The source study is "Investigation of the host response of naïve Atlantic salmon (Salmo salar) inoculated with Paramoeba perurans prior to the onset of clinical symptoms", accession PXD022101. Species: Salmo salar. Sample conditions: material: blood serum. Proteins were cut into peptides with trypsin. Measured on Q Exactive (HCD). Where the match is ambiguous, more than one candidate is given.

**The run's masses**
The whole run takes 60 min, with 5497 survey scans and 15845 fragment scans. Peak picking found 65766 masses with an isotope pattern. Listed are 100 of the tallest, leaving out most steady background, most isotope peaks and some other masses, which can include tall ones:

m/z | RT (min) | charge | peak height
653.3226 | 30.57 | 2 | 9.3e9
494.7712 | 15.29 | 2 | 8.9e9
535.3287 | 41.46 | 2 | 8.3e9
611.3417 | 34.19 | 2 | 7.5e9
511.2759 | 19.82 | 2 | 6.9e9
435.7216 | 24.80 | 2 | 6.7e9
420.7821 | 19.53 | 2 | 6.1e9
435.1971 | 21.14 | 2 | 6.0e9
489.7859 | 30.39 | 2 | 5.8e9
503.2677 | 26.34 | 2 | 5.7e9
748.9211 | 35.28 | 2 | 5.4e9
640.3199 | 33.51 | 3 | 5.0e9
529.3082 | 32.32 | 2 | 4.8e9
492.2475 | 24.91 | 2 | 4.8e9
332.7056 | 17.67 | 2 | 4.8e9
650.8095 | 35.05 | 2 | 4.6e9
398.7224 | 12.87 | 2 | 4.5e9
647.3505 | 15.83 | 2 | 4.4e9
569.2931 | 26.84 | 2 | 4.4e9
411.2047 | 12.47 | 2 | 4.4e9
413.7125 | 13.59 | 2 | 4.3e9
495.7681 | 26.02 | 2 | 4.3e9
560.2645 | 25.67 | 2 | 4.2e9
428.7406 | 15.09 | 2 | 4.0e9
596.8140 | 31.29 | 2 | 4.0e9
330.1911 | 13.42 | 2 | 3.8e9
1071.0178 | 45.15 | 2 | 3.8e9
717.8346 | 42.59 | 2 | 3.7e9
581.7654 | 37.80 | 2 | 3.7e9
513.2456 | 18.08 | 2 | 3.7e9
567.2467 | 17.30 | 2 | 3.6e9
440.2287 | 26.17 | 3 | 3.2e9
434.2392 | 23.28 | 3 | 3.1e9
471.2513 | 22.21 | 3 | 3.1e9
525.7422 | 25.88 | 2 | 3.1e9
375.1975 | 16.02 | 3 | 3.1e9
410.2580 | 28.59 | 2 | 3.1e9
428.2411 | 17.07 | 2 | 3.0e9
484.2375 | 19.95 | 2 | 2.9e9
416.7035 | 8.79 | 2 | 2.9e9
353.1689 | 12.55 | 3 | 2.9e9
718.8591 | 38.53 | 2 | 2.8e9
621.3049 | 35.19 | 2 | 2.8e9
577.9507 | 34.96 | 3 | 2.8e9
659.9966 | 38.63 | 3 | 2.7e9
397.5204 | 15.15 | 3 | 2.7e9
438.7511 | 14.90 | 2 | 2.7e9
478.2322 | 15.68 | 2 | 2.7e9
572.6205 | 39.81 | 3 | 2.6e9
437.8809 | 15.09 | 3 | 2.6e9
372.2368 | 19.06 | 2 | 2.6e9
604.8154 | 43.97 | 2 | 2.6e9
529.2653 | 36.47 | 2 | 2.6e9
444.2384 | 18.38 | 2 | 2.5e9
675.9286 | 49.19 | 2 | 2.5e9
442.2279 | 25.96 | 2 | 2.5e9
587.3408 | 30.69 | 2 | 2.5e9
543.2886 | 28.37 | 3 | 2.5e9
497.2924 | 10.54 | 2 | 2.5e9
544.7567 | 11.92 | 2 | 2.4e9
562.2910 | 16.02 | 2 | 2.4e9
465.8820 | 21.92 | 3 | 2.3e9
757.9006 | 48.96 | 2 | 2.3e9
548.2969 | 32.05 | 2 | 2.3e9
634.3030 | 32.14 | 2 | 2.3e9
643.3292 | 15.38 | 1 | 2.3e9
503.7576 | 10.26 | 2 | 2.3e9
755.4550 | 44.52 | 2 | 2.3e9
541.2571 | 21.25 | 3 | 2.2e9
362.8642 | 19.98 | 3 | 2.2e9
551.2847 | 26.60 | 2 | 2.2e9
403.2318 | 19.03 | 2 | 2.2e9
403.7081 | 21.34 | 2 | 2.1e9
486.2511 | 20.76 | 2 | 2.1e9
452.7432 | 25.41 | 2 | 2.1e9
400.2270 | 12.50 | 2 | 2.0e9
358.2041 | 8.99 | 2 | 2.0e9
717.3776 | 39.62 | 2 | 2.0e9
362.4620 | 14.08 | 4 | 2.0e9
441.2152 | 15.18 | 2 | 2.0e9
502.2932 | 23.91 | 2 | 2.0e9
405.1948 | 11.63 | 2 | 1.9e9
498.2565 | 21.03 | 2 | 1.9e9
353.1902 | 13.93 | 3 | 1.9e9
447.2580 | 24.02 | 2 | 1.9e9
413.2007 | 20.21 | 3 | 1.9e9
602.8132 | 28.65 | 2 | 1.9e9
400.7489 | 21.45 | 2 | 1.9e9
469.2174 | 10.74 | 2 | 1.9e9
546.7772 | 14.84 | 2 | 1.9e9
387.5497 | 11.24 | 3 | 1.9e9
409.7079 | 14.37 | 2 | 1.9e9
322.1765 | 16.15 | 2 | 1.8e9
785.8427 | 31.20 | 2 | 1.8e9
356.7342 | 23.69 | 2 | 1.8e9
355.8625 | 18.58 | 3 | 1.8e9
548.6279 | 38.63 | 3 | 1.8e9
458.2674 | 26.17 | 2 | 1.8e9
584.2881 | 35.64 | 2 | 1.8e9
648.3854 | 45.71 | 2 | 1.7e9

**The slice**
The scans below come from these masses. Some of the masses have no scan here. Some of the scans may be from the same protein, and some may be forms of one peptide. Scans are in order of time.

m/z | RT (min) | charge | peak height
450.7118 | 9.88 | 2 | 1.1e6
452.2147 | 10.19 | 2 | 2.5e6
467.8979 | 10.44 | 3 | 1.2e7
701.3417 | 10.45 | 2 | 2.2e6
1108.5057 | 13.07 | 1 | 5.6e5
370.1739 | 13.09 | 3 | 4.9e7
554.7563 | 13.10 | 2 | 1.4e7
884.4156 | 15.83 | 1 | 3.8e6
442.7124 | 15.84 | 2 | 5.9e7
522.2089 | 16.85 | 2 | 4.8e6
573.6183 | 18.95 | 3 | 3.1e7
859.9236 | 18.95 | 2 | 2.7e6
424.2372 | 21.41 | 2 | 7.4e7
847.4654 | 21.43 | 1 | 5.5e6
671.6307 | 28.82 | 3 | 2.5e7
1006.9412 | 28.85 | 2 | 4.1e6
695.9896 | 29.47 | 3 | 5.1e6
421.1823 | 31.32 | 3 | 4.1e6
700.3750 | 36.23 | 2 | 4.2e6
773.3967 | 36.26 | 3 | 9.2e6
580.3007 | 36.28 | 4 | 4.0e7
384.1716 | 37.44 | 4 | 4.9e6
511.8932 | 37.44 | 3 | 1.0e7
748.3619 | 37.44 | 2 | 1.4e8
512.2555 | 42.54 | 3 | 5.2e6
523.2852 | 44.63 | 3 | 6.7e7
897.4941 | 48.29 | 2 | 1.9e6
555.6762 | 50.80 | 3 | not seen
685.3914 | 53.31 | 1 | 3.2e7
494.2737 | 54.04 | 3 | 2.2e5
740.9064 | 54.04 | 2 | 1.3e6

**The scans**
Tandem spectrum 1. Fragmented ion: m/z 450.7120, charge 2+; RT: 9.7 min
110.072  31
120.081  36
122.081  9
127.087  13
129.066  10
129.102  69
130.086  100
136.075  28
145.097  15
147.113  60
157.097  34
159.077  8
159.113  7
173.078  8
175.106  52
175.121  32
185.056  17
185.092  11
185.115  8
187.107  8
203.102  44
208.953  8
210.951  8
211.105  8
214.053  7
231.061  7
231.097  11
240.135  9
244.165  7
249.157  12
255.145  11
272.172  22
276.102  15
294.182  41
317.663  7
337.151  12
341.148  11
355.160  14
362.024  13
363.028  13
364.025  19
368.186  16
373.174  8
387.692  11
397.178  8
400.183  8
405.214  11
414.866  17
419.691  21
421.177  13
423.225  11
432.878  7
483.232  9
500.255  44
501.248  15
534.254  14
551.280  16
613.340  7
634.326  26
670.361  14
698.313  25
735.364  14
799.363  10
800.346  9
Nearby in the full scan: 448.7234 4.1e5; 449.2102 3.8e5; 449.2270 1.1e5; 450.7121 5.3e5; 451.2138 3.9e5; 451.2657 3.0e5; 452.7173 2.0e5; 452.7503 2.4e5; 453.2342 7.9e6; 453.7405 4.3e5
Candidates, best first:
* TTM[Oxidation]QEFK | very strong, 99%
Source protein: Angiotensinogen (ANGT, B5X4A7)
Labelled peaks: 147.11 = y1, 294.18 = y2, 423.23 = y3, 551.28 = y4, 698.31 = y5, 799.36 = y6, 400.18 = y6++, 203.10 = b2, 129.10 = y1-H2O, 130.09 = y1-NH3, 405.21 = y3-H2O, 534.25 = y4-NH3, 341.15 = y5-NH3++, 735.36 = y6-CH4SO, 368.19 = y6-CH4SO++, 185.09 = b2-H2O, 175.11 = a2, 120.08 = immonium F

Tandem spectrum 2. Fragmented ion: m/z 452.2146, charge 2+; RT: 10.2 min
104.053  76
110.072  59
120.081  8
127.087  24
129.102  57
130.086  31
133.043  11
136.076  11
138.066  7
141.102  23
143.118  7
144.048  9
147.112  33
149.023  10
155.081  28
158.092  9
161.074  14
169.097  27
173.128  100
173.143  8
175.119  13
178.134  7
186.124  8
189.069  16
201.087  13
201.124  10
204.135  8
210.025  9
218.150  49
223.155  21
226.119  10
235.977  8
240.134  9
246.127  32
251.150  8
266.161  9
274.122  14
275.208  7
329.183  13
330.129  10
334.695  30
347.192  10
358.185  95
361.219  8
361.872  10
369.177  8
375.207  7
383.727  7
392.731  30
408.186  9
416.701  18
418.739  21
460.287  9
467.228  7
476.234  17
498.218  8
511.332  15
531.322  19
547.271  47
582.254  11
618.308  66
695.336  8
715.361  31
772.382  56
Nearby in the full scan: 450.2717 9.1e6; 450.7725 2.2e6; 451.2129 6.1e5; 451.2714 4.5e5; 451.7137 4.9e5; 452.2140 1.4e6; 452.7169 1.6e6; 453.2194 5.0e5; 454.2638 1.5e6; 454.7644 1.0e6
Candidates, best first:
* MGPAAEEAK | very strong, 99%
Source protein: Apolipoprotein A-I isoform X1 (LOC100136573, A0A1S3NQ06)
Labelled peaks: 147.11 = y1, 218.15 = y2, 347.19 = y3, 476.23 = y4, 547.27 = y5, 618.31 = y6, 715.36 = y7, 358.19 = y7++, 772.38 = y8, 189.07 = b2, 129.10 = y1-H2O, 130.09 = y1-NH3, 201.12 = y2-NH3, 329.18 = y3-H2O, 161.07 = a2, 127.09 = int. GP-CO, 141.10 = int. PA-CO, 155.08 = int. GP, 169.10 = int. PA, 201.09 = int. AE, 226.12 = int. GPA, 240.13 = int. PAA, 330.13 = int. AEE, 369.18 = int. PAAE, 498.22 = int. PAAEE, 104.05 = immonium M

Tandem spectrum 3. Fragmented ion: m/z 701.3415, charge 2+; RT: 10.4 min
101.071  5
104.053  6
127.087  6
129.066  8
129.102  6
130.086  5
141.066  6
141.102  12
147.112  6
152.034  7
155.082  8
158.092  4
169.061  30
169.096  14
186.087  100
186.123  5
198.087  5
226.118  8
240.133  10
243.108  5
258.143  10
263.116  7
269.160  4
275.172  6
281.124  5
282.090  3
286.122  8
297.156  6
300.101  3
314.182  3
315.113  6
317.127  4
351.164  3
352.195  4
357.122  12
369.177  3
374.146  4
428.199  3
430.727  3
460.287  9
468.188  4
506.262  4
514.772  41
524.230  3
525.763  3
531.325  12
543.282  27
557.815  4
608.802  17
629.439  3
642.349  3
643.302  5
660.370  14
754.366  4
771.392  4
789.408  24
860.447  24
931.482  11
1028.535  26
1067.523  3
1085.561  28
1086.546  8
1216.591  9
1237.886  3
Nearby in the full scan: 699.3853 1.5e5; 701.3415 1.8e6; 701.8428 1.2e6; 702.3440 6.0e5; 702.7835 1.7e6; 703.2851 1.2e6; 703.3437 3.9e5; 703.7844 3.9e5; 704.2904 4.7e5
Candidates, best first:
* GQMGPAAEEAK[Carbamidomethyl]QK | strong, 90%
Source protein: Apolipoprotein A-I isoform X1 (LOC100136573, A0A1S3NQ06)
Labelled peaks: 147.11 = y1, 275.17 = y2, 460.29 = y3, 531.33 = y4, 660.37 = y5, 789.41 = y6, 860.45 = y7, 430.73 = y7++, 931.48 = y8, 1028.54 = y9, 514.77 = y9++, 1085.56 = y10, 543.28 = y10++, 1216.59 = y11, 608.80 = y11++, 186.09 = b2, 317.13 = b3, 374.15 = b4, 129.10 = y1-H2O, 130.09 = y1-NH3, 258.14 = y2-NH3, 771.39 = y6-H2O, 506.26 = y9-NH3++, 169.06 = b2-NH3, 300.10 = b3-NH3, 357.12 = b4-NH3, 524.23 = b6-H2O, 158.09 = a2, 127.09 = int. GP-CO, 141.10 = int. PA-CO, 155.08 = int. GP, 169.10 = int. PA, 226.12 = int. GPA, 240.13 = int. PAA, 286.12 = int. MGP, 297.16 = int. GPAA, 314.18 = int. K[Carbamidomethyl]Q, 369.18 = int. PAAE, 101.07 = immonium Q, 104.05 = immonium M

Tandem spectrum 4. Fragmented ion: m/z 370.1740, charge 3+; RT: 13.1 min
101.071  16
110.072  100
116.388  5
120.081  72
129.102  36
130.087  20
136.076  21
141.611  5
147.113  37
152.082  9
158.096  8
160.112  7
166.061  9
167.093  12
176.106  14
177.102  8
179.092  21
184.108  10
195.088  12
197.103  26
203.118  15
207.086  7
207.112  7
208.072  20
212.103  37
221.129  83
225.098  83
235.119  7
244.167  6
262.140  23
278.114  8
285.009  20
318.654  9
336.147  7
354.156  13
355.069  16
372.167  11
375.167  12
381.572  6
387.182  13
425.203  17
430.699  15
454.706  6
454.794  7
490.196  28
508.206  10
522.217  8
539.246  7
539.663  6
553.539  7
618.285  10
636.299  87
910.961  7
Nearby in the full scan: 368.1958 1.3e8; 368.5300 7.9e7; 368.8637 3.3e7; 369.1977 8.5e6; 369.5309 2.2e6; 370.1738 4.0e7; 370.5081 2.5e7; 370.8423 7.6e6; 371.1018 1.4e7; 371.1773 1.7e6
Candidates, best first:
* TFSHPNYDK | very strong, 99%
Source protein: Vitamin K-dependent protein C (proc, A0A1S3LUK3)
Labelled peaks: 147.11 = y1, 262.14 = y2, 425.20 = y3, 539.25 = y4, 636.30 = y5, 318.65 = y5++, 387.18 = y6++, 430.70 = y7++, 129.10 = y1-H2O, 130.09 = y1-NH3, 522.22 = y4-NH3, 618.29 = y5-H2O, 221.13 = a2, 184.11 = int. PN-CO, 197.10 = int. SH-CO, 207.09 = int. SH-H2O, 212.10 = int. PN, 225.10 = int. SH, 235.12 = int. HP, 278.11 = int. NY, 354.16 = int. FSH-H2O, 372.17 = int. FSH, 375.17 = int. PNY, 490.20 = int. PNYD, 110.07 = immonium H, 120.08 = immonium F, 136.08 = immonium Y

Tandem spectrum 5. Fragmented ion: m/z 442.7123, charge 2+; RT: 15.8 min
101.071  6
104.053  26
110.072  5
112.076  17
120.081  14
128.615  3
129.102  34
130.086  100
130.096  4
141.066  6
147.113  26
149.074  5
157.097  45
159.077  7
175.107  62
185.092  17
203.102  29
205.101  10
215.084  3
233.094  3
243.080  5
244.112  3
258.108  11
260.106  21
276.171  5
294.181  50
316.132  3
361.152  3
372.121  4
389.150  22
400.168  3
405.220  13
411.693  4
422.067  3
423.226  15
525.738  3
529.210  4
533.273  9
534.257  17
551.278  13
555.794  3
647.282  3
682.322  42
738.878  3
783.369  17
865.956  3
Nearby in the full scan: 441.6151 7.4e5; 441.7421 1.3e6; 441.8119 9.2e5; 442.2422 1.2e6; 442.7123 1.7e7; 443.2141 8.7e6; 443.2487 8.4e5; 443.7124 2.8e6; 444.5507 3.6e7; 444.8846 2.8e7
Relative to scan 1, this peptide measures about 16.00 Da lighter. Shared peaks include that scan's b2, y1, y2, y3 and y4. Moved by the same mass: that scan's y5 to 682.32, y6 to 783.37.
Candidates, best first:
* TTMQEFK | very strong, 99%
Source protein: Angiotensinogen (ANGT, B5X4A7)
Labelled peaks: 147.11 = y1, 294.18 = y2, 423.23 = y3, 551.28 = y4, 682.32 = y5, 783.37 = y6, 203.10 = b2, 129.10 = y1-H2O, 130.09 = y1-NH3, 276.17 = y2-H2O, 533.27 = y4-H2O, 534.26 = y4-NH3, 185.09 = b2-H2O, 316.13 = b3-H2O, 175.11 = a2, 205.10 = int. TM-CO, 215.08 = int. TM-H2O, 233.09 = int. TM, 258.11 = int. QE, 260.11 = int. MQ, 361.15 = int. TMQ, 389.15 = int. MQE, 101.07 = immonium Q, 104.05 = immonium M, 120.08 = immonium F

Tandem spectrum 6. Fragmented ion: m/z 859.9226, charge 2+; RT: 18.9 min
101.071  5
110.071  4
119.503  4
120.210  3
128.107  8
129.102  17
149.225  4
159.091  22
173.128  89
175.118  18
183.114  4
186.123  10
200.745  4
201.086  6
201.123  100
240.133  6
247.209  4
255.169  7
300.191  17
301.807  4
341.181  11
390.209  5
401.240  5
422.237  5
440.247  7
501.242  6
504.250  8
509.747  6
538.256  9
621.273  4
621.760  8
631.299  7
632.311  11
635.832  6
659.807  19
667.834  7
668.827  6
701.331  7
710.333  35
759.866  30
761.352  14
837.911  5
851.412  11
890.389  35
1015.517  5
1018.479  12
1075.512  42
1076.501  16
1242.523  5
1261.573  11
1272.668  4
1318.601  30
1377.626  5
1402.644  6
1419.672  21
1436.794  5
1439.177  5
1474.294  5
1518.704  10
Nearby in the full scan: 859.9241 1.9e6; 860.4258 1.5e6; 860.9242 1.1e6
Candidates, best first:
* TVVTGWGKEEQNSQR | very strong, 99%
Source protein: Vitamin K-dependent protein C (proc, A0A1S3LUK3)
Labelled peaks: 175.12 = y1, 390.21 = y3, 504.25 = y4, 632.31 = y5, 761.35 = y6, 890.39 = y7, 1018.48 = y8, 509.75 = y8++, 1075.51 = y9, 538.26 = y9++, 1261.57 = y10, 631.30 = y10++, 1318.60 = y11, 659.81 = y11++, 1419.67 = y12, 710.33 = y12++, 1518.70 = y13, 759.87 = y13++, 201.12 = b2, 300.19 = b3, 401.24 = b4, 501.24 = y8-NH3++, 1402.64 = y12-NH3, 701.33 = y12-H2O++, 183.11 = b2-H2O, 440.25 = b5-H2O, 173.13 = a2, 851.41 = precursor-NH3++, 186.12 = int. GK, 101.07 = immonium Q, 159.09 = immonium W

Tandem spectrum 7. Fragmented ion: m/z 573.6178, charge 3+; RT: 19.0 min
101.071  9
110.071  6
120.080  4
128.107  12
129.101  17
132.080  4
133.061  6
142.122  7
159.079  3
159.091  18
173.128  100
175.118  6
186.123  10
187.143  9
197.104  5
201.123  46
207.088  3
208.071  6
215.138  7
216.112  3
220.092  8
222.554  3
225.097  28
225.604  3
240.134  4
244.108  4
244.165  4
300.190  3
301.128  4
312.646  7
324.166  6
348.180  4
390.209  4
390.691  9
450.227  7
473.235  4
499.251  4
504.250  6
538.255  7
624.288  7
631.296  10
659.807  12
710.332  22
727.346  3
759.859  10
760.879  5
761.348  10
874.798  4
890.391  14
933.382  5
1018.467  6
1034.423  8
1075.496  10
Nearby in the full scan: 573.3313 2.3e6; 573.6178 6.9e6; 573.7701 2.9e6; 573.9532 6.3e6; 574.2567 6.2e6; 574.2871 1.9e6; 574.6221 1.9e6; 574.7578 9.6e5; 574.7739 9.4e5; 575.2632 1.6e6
Same neutral mass as scan 6, at another charge and at about the same time. Shared peaks include that scan's y6, y7, y9, y9++, y10++, y11++, y12++ and y13++.
Candidates, best first:
* TVVTGWGKEEQNSQR | very strong, 99%
Source protein: Vitamin K-dependent protein C (proc, A0A1S3LUK3)
Labelled peaks: 175.12 = y1, 390.21 = y3, 504.25 = y4, 761.35 = y6, 890.39 = y7, 1075.50 = y9, 538.26 = y9++, 631.30 = y10++, 659.81 = y11++, 710.33 = y12++, 759.86 = y13++, 201.12 = b2, 300.19 = b3, 173.13 = a2, 186.12 = int. GK, 216.11 = int. GW-CO, 244.11 = int. GW, 301.13 = int. GWG, 101.07 = immonium Q, 159.09 = immonium W

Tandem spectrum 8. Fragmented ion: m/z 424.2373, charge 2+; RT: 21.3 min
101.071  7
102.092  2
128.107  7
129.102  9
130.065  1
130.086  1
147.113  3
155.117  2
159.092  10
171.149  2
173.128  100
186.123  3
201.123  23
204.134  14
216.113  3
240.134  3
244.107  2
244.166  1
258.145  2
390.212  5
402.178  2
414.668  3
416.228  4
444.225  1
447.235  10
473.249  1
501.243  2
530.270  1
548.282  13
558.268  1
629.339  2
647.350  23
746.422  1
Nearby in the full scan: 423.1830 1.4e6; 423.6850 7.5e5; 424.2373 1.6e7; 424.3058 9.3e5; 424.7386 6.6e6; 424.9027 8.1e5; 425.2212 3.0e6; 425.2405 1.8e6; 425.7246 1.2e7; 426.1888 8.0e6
Relative to scan 6, the neutral mass is about 871.37 Da lighter. Recurring here: scan 6's b2. Moved by the same mass: that scan's y8 to 147.11 (y1 here), y10 to 390.21 (y3 here), y11 to 447.24 (y4 here).
Candidates, best first:
* TVVTGWGK | very strong, 99%
Source protein: Vitamin K-dependent protein C (proc, A0A1S3LUK3)
Labelled peaks: 147.11 = y1, 204.13 = y2, 390.21 = y3, 447.24 = y4, 548.28 = y5, 647.35 = y6, 746.42 = y7, 201.12 = b2, 129.10 = y1-H2O, 130.09 = y1-NH3, 186.12 = y2-H2O, 530.27 = y5-H2O, 629.34 = y6-H2O, 173.13 = a2, 216.11 = int. GW-CO, 240.13 = int. VTG-H2O, 244.11 = int. GW, 258.15 = int. VTG, 402.18 = int. TGWG, 444.23 = int. VTGW, 159.09 = immonium W

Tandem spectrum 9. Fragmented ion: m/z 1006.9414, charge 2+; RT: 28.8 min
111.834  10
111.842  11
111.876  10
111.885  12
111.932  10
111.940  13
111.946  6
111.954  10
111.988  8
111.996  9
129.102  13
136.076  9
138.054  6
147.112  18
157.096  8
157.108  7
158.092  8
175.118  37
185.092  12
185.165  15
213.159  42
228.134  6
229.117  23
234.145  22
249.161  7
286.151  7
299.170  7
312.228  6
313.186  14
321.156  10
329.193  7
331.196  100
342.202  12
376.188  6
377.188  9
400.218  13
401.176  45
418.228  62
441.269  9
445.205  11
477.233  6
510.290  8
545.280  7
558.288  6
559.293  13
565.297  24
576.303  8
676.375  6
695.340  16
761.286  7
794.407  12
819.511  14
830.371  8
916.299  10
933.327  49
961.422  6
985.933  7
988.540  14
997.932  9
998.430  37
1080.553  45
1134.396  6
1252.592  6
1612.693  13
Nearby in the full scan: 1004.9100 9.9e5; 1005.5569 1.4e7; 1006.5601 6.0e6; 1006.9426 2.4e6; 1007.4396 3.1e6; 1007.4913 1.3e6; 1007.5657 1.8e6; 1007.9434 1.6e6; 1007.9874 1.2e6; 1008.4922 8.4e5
Candidates, best first:
* REDAC[Carbamidomethyl]EGDSGGPMVTLYR | strong, 90%
Source protein: Vitamin K-dependent protein C (proc, A0A1S3LUK3)
Labelled peaks: 175.12 = y1, 1080.55 = y10, 1252.59 = y12, 1612.69 = y15, 286.15 = b2, 401.18 = b3, 761.29 = b6, 933.33 = b8, 1134.40 = b11, 157.11 = y1-H2O, 158.09 = y1-NH3, 321.16 = y2-NH3, 916.30 = b8-NH3, 997.93 = precursor-H2O++, 998.43 = precursor-NH3++, 136.08 = immonium Y

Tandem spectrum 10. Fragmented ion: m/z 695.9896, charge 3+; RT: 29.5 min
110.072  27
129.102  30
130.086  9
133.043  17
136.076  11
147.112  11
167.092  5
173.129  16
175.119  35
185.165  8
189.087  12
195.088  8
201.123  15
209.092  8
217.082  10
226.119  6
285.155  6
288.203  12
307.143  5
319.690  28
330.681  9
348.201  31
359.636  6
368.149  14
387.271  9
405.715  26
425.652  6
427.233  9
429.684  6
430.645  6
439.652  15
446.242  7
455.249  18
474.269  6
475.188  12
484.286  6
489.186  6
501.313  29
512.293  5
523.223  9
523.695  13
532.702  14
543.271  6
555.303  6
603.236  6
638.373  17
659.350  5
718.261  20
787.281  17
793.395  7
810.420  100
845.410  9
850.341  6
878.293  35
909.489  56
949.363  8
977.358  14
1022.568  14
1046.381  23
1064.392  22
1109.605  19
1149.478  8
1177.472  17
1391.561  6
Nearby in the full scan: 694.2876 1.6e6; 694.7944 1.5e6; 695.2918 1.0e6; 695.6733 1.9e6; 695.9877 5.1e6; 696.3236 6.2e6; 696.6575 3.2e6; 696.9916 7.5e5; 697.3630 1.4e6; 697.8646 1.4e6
Candidates, best first:
* DTDRDDC[Carbamidomethyl]VSLVDGHNVLR | very strong, 99%
Source protein: Angiotensinogen (ANGT, B5X4A7)
Labelled peaks: 175.12 = y1, 288.20 = y2, 387.27 = y3, 501.31 = y4, 638.37 = y5, 319.69 = y5++, 348.20 = y6++, 810.42 = y7, 405.72 = y7++, 909.49 = y8, 455.25 = y8++, 1022.57 = y9, 1109.61 = y10, 555.30 = y10++, 217.08 = b2, 603.24 = b5, 718.26 = b6, 359.64 = b6++, 878.29 = b7, 439.65 = b7++, 977.36 = b8, 489.19 = b8++, 1064.39 = b9, 532.70 = b9++, 1177.47 = b10, 1391.56 = b12, 484.29 = y4-NH3, 793.40 = y7-NH3, 446.24 = y8-H2O++, 430.65 = b7-H2O++, 1046.38 = b9-H2O, 523.70 = b9-H2O++, 189.09 = a2, 949.36 = a8, 1149.48 = a10, 167.09 = int. GH-CO, 173.13 = int. SL-CO, 195.09 = int. GH, 201.12 = int. SL, 110.07 = immonium H, 133.04 = immonium C(cam)

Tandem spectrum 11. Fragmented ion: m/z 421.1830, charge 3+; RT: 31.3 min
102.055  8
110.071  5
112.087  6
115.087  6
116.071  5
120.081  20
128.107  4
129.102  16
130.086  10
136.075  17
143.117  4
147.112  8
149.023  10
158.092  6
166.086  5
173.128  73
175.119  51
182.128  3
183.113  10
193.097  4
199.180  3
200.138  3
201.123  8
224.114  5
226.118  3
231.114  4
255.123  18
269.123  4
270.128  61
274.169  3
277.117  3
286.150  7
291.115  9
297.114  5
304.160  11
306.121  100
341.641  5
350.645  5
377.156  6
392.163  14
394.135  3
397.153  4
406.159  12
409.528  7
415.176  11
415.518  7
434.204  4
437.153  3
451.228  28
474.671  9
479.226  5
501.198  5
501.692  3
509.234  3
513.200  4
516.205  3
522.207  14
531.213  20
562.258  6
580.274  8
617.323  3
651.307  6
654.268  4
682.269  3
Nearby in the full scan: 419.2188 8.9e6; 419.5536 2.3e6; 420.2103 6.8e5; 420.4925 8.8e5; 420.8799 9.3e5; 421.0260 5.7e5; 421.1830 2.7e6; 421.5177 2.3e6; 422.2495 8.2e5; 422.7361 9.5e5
Candidates, best first:
* SLLGSDAEFER + a calcium ion in place of two protons (+37.947 Da) (site open) | strong, 90%
Source protein: Angiotensinogen (ANGT, B5X4A7)
Labelled peaks: 175.12 = y1, 304.16 = y2, 451.23 = y3, 226.12 = y3++, 580.27 = y4, 651.31 = y5, 474.67 = y8++, 531.21 = y9++, 201.12 = b2, 682.27 = b7, 158.09 = y1-NH3, 286.15 = y2-H2O, 434.20 = y3-NH3, 562.26 = y4-H2O, 394.14 = y6-NH3++, 437.15 = y7-H2O++, 522.21 = y9-H2O++, 183.11 = b2-H2O, 173.13 = a2, 415.18 = precursor-H2O+++, 277.12 = int. EF, 406.16 = int. EFE, 102.06 = immonium E, 112.09 = immonium R-NH3, 120.08 = immonium F

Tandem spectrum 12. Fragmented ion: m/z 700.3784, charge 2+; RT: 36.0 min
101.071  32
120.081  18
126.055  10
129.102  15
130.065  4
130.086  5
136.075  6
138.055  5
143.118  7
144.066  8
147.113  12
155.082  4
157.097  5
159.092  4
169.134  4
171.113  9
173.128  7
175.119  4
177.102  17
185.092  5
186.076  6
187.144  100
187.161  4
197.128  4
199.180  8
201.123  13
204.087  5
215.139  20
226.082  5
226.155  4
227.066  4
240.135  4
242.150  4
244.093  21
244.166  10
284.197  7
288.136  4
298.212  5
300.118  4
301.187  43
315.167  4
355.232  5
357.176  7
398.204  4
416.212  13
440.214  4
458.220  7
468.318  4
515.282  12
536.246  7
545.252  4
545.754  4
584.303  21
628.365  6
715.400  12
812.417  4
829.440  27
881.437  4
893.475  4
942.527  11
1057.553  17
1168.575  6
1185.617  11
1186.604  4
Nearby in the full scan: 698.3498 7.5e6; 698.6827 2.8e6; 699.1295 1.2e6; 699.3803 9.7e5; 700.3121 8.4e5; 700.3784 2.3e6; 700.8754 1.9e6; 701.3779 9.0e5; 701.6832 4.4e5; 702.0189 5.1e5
Candidates, best first:
* TLQDINSLVDGPK | strong, 90%
Source protein: Angiotensinogen (ANGT, B5X4A7)
Labelled peaks: 147.11 = y1, 244.17 = y2, 301.19 = y3, 416.21 = y4, 515.28 = y5, 628.37 = y6, 715.40 = y7, 829.44 = y8, 942.53 = y9, 1057.55 = y10, 1185.62 = y11, 215.14 = b2, 458.22 = b4, 129.10 = y1-H2O, 130.09 = y1-NH3, 226.16 = y2-H2O, 398.20 = y4-H2O, 812.42 = y8-NH3, 1168.58 = y11-NH3, 584.30 = y11-H2O++, 197.13 = b2-H2O, 440.21 = b4-H2O, 187.14 = a2, 155.08 = int. GP, 173.13 = int. SL-CO, 201.12 = int. SL, 242.15 = int. LQ, 244.09 = int. QD, 315.17 = int. INS, 357.18 = int. LQD, 101.07 = immonium Q

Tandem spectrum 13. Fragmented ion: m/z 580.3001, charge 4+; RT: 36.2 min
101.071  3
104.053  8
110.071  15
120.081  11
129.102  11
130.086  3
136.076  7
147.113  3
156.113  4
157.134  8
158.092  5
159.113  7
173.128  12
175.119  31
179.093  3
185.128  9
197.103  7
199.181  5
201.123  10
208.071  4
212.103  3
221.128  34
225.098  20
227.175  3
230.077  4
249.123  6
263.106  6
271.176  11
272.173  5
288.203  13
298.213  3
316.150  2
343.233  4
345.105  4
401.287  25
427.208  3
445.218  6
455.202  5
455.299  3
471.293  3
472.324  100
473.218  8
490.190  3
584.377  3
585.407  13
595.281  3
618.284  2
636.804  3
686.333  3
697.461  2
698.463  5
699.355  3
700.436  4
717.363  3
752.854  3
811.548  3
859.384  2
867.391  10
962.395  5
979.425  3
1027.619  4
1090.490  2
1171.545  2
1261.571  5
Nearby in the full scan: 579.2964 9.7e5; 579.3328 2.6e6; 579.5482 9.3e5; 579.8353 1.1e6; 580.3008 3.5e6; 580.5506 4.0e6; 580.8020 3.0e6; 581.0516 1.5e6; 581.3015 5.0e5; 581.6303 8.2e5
Candidates, best first:
* TFSHPNYDKVTVDNDIALLR | very strong, 99%
Source protein: Vitamin K-dependent protein C (proc, A0A1S3LUK3)
Labelled peaks: 175.12 = y1, 288.20 = y2, 401.29 = y3, 472.32 = y4, 585.41 = y5, 700.44 = y6, 249.12 = b2, 473.22 = b4, 962.40 = b8, 1090.49 = b9, 595.28 = b10++, 752.85 = b13++, 867.39 = b15++, 158.09 = y1-NH3, 271.18 = y2-NH3, 455.30 = y4-NH3, 455.20 = b4-H2O, 1171.55 = b10-H2O, 636.80 = b11-H2O++, 686.33 = b12-H2O++, 221.13 = a2, 445.22 = a4, 157.13 = int. IA-CO, 173.13 = int. VT-CO, 185.13 = int. IA, 197.10 = int. SH-CO, 199.18 = int. LL-CO, 201.12 = int. VT, 212.10 = int. PN, 225.10 = int. SH, 227.18 = int. LL, 230.08 = int. DN, 298.21 = int. IAL, 316.15 = int. TVD, 345.11 = int. DND, 490.19 = int. PNYD, 618.28 = int. PNYDK, 110.07 = immonium H, 120.08 = immonium F, 136.08 = immonium Y

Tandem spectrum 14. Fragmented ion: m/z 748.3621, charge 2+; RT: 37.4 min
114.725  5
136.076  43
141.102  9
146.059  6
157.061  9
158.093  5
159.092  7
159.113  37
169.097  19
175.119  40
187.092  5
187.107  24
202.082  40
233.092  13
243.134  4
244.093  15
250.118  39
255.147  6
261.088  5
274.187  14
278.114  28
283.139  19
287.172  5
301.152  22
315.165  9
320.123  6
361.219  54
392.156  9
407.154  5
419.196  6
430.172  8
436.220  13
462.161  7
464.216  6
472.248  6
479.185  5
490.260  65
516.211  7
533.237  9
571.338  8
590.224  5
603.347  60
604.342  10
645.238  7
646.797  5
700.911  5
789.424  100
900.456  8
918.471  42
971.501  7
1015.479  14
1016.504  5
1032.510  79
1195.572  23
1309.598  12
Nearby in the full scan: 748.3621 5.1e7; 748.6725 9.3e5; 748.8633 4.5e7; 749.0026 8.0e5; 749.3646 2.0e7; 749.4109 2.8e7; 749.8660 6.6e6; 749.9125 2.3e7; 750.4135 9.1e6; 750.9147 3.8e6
Candidates, best first:
* VSNYNEWIESVR | very strong, 99%
Source protein: Vitamin K-dependent protein C (proc, A0A1S3LUK3)
Labelled peaks: 175.12 = y1, 274.19 = y2, 361.22 = y3, 490.26 = y4, 603.35 = y5, 789.42 = y6, 918.47 = y7, 1032.51 = y8, 1195.57 = y9, 187.11 = b2, 301.15 = b3, 464.22 = b4, 158.09 = y1-NH3, 472.25 = y4-H2O, 900.46 = y7-H2O, 1015.48 = y8-NH3, 646.80 = y10-NH3++, 169.10 = b2-H2O, 283.14 = b3-H2O, 159.11 = a2, 436.22 = a4, 202.08 = int. SN, 243.13 = int. IE, 244.09 = int. NE, 250.12 = int. NY-CO, 278.11 = int. NY, 392.16 = int. NYN, 407.15 = int. YNE, 430.17 = int. NEW, 479.19 = int. SNYN, 136.08 = immonium Y, 159.09 = immonium W

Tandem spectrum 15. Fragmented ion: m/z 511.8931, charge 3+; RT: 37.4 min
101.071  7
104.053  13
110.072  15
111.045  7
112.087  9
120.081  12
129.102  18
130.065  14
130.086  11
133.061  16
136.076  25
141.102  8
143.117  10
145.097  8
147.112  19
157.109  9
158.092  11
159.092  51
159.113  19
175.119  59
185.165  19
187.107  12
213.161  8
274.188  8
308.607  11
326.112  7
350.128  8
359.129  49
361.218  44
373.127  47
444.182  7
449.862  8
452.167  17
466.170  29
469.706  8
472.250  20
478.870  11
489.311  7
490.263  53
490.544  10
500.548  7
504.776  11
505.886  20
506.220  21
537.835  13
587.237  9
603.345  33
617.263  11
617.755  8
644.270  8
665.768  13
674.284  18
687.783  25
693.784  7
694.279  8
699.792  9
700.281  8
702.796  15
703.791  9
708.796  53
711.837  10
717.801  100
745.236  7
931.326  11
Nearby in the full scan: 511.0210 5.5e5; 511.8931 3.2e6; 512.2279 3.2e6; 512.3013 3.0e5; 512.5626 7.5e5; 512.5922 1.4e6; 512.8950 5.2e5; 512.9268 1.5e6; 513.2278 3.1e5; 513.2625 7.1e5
Compared with scan 14, the neutral mass is about 37.95 Da heavier. The peaks in common include that scan's b2, y1, y2, y3, y4 and y5.
Candidates, best first:
* VSNYNEWIESVR plus a calcium ion in place of two protons (+37.947 Da), site not determined | strong, 90%
Source protein: Vitamin K-dependent protein C (proc, A0A1S3LUK3)
Labelled peaks: 175.12 = y1, 274.19 = y2, 361.22 = y3, 490.26 = y4, 603.35 = y5, 617.26 = y9++, 674.28 = y10++, 449.86 = y10+++, 717.80 = y11++, 478.87 = y11+++, 187.11 = b2, 931.33 = b7, 157.11 = y1-H2O, 158.09 = y1-NH3, 472.25 = y4-H2O, 469.71 = y7-H2O++, 665.77 = y10-NH3++, 708.80 = y11-H2O++, 159.11 = a2, 505.89 = precursor-H2O+++, 506.22 = precursor-NH3+++, 112.09 = immonium R-NH3, 136.08 = immonium Y, 159.09 = immonium W

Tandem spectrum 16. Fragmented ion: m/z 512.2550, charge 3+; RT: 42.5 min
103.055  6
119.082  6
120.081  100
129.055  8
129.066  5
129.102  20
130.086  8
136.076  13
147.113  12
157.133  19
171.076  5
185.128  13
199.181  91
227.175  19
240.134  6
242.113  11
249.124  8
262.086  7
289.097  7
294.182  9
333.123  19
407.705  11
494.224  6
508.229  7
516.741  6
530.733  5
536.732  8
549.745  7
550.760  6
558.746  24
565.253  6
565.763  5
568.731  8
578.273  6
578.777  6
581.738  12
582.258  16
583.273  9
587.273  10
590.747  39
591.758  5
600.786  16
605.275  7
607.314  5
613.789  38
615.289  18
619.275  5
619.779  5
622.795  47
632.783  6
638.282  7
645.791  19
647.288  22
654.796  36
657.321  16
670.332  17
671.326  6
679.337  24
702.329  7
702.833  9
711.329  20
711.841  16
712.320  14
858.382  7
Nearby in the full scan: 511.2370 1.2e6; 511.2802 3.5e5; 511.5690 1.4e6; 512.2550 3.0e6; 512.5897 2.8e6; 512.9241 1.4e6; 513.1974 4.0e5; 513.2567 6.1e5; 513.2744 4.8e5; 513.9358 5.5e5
Candidates, best first:
* LLALYETISQAM[Oxidation]K, carrying a calcium ion in place of two protons (+37.947 Da) at an undetermined site | very weak, 25%
* something else | moderate, 75%
Source protein: Apolipoprotein A-I isoform X1 (LOC100136573, A0A1S3NQ06), if the peptide is right
Labelled peaks: 147.11 = y1, 619.28 = y10++, 654.80 = y11++, 227.18 = b2, 129.10 = y1-H2O, 130.09 = y1-NH3, 587.27 = y10-CH4SO++, 622.80 = y11-CH4SO++, 645.79 = y11-H2O++, 702.33 = y12-H2O++, 199.18 = a2, 136.08 = immonium Y, 619.78 = y10++ M+1, 702.83 = y12-H2O++ M+1

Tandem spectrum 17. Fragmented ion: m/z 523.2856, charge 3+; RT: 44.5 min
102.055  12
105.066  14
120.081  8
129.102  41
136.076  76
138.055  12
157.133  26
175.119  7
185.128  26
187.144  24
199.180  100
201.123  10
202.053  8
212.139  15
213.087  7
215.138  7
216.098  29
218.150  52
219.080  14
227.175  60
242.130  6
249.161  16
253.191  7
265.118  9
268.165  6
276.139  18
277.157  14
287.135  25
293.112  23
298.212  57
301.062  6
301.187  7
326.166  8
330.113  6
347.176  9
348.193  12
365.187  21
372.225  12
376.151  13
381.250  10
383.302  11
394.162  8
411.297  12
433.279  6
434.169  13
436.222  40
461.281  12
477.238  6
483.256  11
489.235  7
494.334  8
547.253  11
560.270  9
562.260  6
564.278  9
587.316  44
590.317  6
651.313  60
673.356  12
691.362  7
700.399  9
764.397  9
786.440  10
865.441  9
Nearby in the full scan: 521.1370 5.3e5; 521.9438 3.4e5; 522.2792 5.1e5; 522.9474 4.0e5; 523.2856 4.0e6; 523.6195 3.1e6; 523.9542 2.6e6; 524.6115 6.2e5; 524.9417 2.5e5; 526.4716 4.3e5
Candidates, best first:
* LLALYETISQAM[Oxidation]KA | very strong, 99%
Source protein: Apolipoprotein A-I isoform X1 (LOC100136573, A0A1S3NQ06)
Labelled peaks: 218.15 = y2, 365.19 = y3, 436.22 = y4, 564.28 = y5, 651.31 = y6, 764.40 = y7, 865.44 = y8, 227.18 = b2, 298.21 = b3, 411.30 = b4, 201.12 = y2-NH3, 301.19 = y3-CH4SO, 347.18 = y3-H2O, 372.23 = y4-CH4SO, 547.25 = y5-NH3, 587.32 = y6-CH4SO, 700.40 = y7-CH4SO, 489.24 = y9-NH3++, 786.44 = b7-H2O, 199.18 = a2, 383.30 = a4, 157.13 = int. LA-CO, 185.13 = int. LA, 187.14 = int. TI-CO, 215.14 = int. TI, 216.10 = int. SQ, 219.08 = int. AM[Oxidation], 249.16 = int. LY-CO, 265.12 = int. YE-CO, 276.14 = int. M[Oxidation]K, 277.16 = int. LY, 287.14 = int. SQA, 293.11 = int. YE, 348.19 = int. ALY, 376.15 = int. YET-H2O, 394.16 = int. YET, 434.17 = int. SQAM[Oxidation], 477.24 = int. ALYE, 102.06 = immonium E, 136.08 = immonium Y

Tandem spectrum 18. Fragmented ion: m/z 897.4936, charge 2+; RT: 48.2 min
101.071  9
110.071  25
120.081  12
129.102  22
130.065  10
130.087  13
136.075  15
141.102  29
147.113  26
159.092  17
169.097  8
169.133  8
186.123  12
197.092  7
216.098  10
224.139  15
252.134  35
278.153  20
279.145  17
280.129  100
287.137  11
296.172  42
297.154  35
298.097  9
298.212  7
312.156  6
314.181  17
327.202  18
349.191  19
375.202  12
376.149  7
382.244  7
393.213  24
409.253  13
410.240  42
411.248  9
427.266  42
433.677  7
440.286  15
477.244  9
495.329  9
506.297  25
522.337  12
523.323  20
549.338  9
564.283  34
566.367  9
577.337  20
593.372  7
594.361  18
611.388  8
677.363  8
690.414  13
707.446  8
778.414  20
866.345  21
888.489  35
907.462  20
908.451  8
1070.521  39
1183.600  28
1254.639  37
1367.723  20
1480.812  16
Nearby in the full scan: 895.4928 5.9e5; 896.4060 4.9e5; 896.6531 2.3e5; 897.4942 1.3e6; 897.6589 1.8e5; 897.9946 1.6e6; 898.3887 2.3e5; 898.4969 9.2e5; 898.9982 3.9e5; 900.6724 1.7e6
Candidates, best first:
* QK[Carbamidomethyl]LLALYETISQAMK | moderate, 75%
* something else | very weak, 25%
Source protein: Apolipoprotein A-I isoform X1 (LOC100136573, A0A1S3NQ06), if the peptide is right
Labelled peaks: 147.11 = y1, 278.15 = y2, 349.19 = y3, 477.24 = y4, 564.28 = y5, 677.36 = y6, 778.41 = y7, 907.46 = y8, 1070.52 = y9, 1183.60 = y10, 1254.64 = y11, 1367.72 = y12, 1480.81 = y13, 314.18 = b2, 427.27 = b3, 611.39 = b5, 129.10 = y1-H2O, 130.09 = y1-NH3, 296.17 = b2-H2O, 297.15 = b2-NH3, 409.25 = b3-H2O, 410.24 = b3-NH3, 522.34 = b4-H2O, 523.32 = b4-NH3, 593.37 = b5-H2O, 594.36 = b5-NH3, 707.45 = b6-NH3, 101.07 = a1, 888.49 = precursor-H2O++, 216.10 = int. SQ, 287.14 = int. SQA, 298.21 = int. LLA, 136.08 = immonium Y

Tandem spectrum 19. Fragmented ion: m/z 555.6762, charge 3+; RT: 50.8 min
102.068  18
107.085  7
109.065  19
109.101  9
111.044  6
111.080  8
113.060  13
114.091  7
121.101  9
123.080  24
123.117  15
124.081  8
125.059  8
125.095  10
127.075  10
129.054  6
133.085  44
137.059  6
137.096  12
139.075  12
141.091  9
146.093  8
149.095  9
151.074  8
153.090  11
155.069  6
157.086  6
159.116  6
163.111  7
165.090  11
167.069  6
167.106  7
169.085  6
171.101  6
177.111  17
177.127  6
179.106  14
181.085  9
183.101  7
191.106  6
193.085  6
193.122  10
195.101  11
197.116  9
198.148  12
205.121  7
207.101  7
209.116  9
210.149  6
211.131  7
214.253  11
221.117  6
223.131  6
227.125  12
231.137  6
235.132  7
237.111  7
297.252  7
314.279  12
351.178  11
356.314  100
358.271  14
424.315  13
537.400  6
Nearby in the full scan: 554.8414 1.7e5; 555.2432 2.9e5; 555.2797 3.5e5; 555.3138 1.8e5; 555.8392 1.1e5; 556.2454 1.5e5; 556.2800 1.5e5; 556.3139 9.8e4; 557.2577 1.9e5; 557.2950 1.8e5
Candidates, best first: unidentified

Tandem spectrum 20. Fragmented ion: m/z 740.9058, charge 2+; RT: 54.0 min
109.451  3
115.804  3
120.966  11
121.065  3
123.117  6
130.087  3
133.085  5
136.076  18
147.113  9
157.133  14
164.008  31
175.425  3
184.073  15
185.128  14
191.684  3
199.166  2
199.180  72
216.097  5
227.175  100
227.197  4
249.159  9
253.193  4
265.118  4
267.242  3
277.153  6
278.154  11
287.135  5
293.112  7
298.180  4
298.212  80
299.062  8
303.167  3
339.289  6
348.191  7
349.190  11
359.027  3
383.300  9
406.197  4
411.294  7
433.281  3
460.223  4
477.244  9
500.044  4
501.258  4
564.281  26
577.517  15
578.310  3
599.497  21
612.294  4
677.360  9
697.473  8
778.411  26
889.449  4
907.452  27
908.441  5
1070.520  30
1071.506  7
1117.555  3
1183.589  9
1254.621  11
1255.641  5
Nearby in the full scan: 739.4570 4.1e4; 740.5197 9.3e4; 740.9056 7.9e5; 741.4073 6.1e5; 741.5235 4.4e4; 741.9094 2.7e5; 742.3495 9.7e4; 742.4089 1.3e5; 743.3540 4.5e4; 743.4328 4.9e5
Relative to scan 17, the neutral mass is about 87.04 Da lighter. Shared peaks include scan 17's b2, b3 and b4. Shifted by that mass: that scan's y3 to 278.15 (y2 here), y4 to 349.19 (y3 here), y5 to 477.24 (y4 here), y6 to 564.28 (y5 here), y7 to 677.36 (y6 here).
Candidates, best first:
* LLALYETISQAMK | very strong, 99%
Source protein: Apolipoprotein A-I isoform X1 (LOC100136573, A0A1S3NQ06)
Labelled peaks: 147.11 = y1, 278.15 = y2, 349.19 = y3, 477.24 = y4, 564.28 = y5, 677.36 = y6, 778.41 = y7, 907.45 = y8, 1070.52 = y9, 1183.59 = y10, 1254.62 = y11, 227.18 = b2, 298.21 = b3, 411.29 = b4, 130.09 = y1-NH3, 460.22 = y4-NH3, 889.45 = y8-H2O, 199.18 = a2, 383.30 = a4, 157.13 = int. LA-CO, 185.13 = int. LA, 216.10 = int. SQ, 249.16 = int. LY-CO, 265.12 = int. YE-CO, 277.15 = int. LY, 287.14 = int. SQA, 293.11 = int. YE, 348.19 = int. ALY, 406.20 = int. LYE, 136.08 = immonium Y

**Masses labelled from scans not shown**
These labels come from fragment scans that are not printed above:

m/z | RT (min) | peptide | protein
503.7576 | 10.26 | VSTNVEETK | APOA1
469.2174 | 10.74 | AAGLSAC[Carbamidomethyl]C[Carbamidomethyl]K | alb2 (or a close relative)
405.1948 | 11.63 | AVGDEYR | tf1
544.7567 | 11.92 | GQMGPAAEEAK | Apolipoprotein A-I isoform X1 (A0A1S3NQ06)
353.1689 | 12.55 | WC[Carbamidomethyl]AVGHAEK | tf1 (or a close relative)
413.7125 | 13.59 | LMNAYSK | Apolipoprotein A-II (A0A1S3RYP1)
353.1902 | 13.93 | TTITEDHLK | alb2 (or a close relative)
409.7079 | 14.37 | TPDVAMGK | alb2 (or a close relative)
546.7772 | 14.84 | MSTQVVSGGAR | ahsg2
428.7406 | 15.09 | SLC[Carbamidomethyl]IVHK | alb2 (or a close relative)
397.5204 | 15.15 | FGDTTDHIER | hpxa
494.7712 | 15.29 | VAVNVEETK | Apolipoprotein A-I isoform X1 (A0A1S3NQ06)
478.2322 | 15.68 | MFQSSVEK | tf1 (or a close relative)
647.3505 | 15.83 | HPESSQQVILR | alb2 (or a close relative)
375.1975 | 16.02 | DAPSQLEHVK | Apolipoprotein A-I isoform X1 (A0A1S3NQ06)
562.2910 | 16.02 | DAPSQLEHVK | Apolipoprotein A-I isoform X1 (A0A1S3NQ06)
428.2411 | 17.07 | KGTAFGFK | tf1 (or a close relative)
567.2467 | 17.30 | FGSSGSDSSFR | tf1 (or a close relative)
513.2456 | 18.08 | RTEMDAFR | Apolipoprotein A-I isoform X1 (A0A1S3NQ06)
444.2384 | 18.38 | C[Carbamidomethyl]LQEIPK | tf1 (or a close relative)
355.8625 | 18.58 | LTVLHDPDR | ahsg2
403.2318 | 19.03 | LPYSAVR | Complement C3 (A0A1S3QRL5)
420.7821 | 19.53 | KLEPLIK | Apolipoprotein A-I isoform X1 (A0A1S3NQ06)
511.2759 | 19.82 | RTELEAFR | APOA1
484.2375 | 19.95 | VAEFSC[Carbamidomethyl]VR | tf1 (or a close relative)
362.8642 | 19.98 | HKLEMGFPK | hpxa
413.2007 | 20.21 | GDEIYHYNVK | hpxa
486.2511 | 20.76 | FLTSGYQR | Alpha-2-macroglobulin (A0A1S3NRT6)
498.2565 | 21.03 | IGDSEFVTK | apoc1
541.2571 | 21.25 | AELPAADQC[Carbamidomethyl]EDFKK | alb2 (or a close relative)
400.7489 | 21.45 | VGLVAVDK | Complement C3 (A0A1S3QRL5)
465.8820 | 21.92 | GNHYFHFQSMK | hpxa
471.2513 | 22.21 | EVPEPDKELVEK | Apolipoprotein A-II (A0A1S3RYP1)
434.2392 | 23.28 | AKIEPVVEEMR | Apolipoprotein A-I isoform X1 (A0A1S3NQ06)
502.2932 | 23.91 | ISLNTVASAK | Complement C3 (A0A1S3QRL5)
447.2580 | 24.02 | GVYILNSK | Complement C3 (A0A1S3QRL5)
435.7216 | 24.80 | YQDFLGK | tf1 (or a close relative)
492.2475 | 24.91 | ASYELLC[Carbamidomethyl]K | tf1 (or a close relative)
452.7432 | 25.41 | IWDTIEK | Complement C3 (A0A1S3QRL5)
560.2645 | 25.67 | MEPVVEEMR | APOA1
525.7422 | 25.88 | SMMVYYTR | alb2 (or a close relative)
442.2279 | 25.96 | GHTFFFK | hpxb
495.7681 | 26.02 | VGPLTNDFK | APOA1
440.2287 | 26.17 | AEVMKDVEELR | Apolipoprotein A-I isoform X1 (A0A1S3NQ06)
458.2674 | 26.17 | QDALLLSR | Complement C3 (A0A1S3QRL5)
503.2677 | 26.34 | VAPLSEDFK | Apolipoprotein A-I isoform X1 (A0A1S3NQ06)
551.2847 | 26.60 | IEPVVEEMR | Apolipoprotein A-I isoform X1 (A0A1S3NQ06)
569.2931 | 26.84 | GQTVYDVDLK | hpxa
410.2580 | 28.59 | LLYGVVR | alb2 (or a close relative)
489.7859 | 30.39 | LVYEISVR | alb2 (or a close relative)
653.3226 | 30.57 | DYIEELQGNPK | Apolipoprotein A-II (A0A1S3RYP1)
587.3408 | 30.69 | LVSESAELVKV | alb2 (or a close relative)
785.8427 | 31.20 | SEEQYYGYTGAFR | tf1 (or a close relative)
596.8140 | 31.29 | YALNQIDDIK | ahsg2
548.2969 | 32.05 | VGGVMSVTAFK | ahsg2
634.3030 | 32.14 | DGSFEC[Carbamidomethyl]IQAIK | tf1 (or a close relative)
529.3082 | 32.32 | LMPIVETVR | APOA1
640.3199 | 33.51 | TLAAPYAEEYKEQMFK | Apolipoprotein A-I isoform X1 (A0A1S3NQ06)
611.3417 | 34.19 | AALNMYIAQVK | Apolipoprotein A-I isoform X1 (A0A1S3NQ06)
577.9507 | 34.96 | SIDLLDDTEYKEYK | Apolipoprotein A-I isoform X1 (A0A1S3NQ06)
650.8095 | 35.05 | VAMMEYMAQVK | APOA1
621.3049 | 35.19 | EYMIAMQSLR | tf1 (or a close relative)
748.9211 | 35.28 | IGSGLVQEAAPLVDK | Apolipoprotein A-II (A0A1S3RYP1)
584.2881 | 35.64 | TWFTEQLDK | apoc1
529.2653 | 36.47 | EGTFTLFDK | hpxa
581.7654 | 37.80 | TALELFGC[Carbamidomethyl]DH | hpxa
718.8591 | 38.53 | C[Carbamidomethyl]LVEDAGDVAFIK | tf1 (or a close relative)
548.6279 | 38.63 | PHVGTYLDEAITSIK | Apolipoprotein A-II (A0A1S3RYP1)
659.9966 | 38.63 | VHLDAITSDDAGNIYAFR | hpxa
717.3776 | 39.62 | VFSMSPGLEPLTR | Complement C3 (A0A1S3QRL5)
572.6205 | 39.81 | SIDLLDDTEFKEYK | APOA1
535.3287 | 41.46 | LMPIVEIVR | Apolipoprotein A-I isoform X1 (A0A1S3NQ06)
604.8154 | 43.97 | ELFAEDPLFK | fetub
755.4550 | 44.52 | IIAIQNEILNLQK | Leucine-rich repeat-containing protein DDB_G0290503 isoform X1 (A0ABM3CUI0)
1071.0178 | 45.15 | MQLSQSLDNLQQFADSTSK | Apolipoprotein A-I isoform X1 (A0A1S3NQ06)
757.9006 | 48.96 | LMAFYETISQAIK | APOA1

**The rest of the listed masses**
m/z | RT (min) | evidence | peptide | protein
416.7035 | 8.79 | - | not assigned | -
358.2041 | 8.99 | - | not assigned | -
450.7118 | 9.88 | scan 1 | TTM[Oxidation]QEFK | ANGT
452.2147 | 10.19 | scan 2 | MGPAAEEAK | Apolipoprotein A-I isoform X1 (A0A1S3NQ06)
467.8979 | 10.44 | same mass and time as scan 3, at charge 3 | GQMGPAAEEAK[Carbamidomethyl]QK | Apolipoprotein A-I isoform X1 (A0A1S3NQ06)
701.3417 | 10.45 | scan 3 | GQMGPAAEEAK[Carbamidomethyl]QK | Apolipoprotein A-I isoform X1 (A0A1S3NQ06)
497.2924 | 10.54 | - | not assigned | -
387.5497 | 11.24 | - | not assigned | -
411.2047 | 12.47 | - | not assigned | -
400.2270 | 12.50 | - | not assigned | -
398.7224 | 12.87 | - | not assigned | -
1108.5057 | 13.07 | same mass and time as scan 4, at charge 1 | TFSHPNYDK | proc
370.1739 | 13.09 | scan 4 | TFSHPNYDK | proc
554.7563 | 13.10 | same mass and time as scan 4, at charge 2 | TFSHPNYDK | proc
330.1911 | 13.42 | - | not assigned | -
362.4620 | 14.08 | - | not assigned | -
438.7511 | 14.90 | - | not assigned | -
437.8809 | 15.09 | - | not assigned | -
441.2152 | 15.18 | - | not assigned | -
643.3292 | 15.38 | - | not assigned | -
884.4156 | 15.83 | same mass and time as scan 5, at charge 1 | TTMQEFK | ANGT
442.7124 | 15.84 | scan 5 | TTMQEFK | ANGT
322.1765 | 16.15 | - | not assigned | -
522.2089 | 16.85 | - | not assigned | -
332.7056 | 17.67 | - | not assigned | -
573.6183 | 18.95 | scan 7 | TVVTGWGKEEQNSQR | proc
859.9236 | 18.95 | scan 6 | TVVTGWGKEEQNSQR | proc
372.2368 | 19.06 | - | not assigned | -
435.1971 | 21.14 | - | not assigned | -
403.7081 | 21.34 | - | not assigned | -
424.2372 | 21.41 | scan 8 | TVVTGWGK | proc
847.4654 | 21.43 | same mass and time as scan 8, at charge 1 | TVVTGWGK | proc
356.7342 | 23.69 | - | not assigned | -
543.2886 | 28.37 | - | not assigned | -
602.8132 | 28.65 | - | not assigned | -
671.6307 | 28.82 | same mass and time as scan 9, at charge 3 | REDAC[Carbamidomethyl]EGDSGGPMVTLYR | proc
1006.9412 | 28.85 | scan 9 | REDAC[Carbamidomethyl]EGDSGGPMVTLYR | proc
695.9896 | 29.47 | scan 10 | DTDRDDC[Carbamidomethyl]VSLVDGHNVLR | ANGT
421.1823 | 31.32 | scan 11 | SLLGSDAEFER with a calcium ion in place of two protons (+37.947 Da); the site is not settled | ANGT
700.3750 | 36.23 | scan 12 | TLQDINSLVDGPK | ANGT
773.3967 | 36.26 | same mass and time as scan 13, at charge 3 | TFSHPNYDKVTVDNDIALLR | proc
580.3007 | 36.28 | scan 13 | TFSHPNYDKVTVDNDIALLR | proc
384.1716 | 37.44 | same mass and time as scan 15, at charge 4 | VSNYNEWIESVR, carrying a calcium ion in place of two protons (+37.947 Da) at an undetermined site | proc
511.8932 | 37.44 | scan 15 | VSNYNEWIESVR with a calcium ion in place of two protons (+37.947 Da); the site is not settled | proc
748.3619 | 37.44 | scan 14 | VSNYNEWIESVR | proc
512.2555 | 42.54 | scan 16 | LLALYETISQAM[Oxidation]K + a calcium ion in place of two protons (+37.947 Da) (site open) (only a guess) | Apolipoprotein A-I isoform X1 (A0A1S3NQ06), if the peptide is right
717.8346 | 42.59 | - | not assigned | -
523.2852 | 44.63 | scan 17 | LLALYETISQAM[Oxidation]KA | Apolipoprotein A-I isoform X1 (A0A1S3NQ06)
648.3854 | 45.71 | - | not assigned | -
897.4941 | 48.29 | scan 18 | QK[Carbamidomethyl]LLALYETISQAMK (uncertain) | Apolipoprotein A-I isoform X1 (A0A1S3NQ06), if the peptide is right
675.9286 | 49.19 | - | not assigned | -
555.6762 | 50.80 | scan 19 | not assigned | -
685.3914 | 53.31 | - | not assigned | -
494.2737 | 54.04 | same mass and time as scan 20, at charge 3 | LLALYETISQAMK | Apolipoprotein A-I isoform X1 (A0A1S3NQ06)
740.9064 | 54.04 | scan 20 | LLALYETISQAMK | Apolipoprotein A-I isoform X1 (A0A1S3NQ06)

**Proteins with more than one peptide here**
- Scans 1, 5, 10, 11 and 12: 4 peptides of Angiotensinogen (ANGT, B5X4A7). These scans cover residues 144-174, 269-275 and 380-390 of its 459 residues.
- Scans 2, 3, 17 and 20: 4 peptides of Apolipoprotein A-I isoform X1 (LOC100136573, A0A1S3NQ06). These scans cover residues 236-262 of its 262 residues. Scans 16 and 18 may belong here too.
- Scans 4, 6, 7, 8, 9, 13, 14 and 15: 6 peptides of Vitamin K-dependent protein C (proc, A0A1S3LUK3). These scans cover residues 267-286, 319-333, 372-389 and 416-427 of its 429 residues.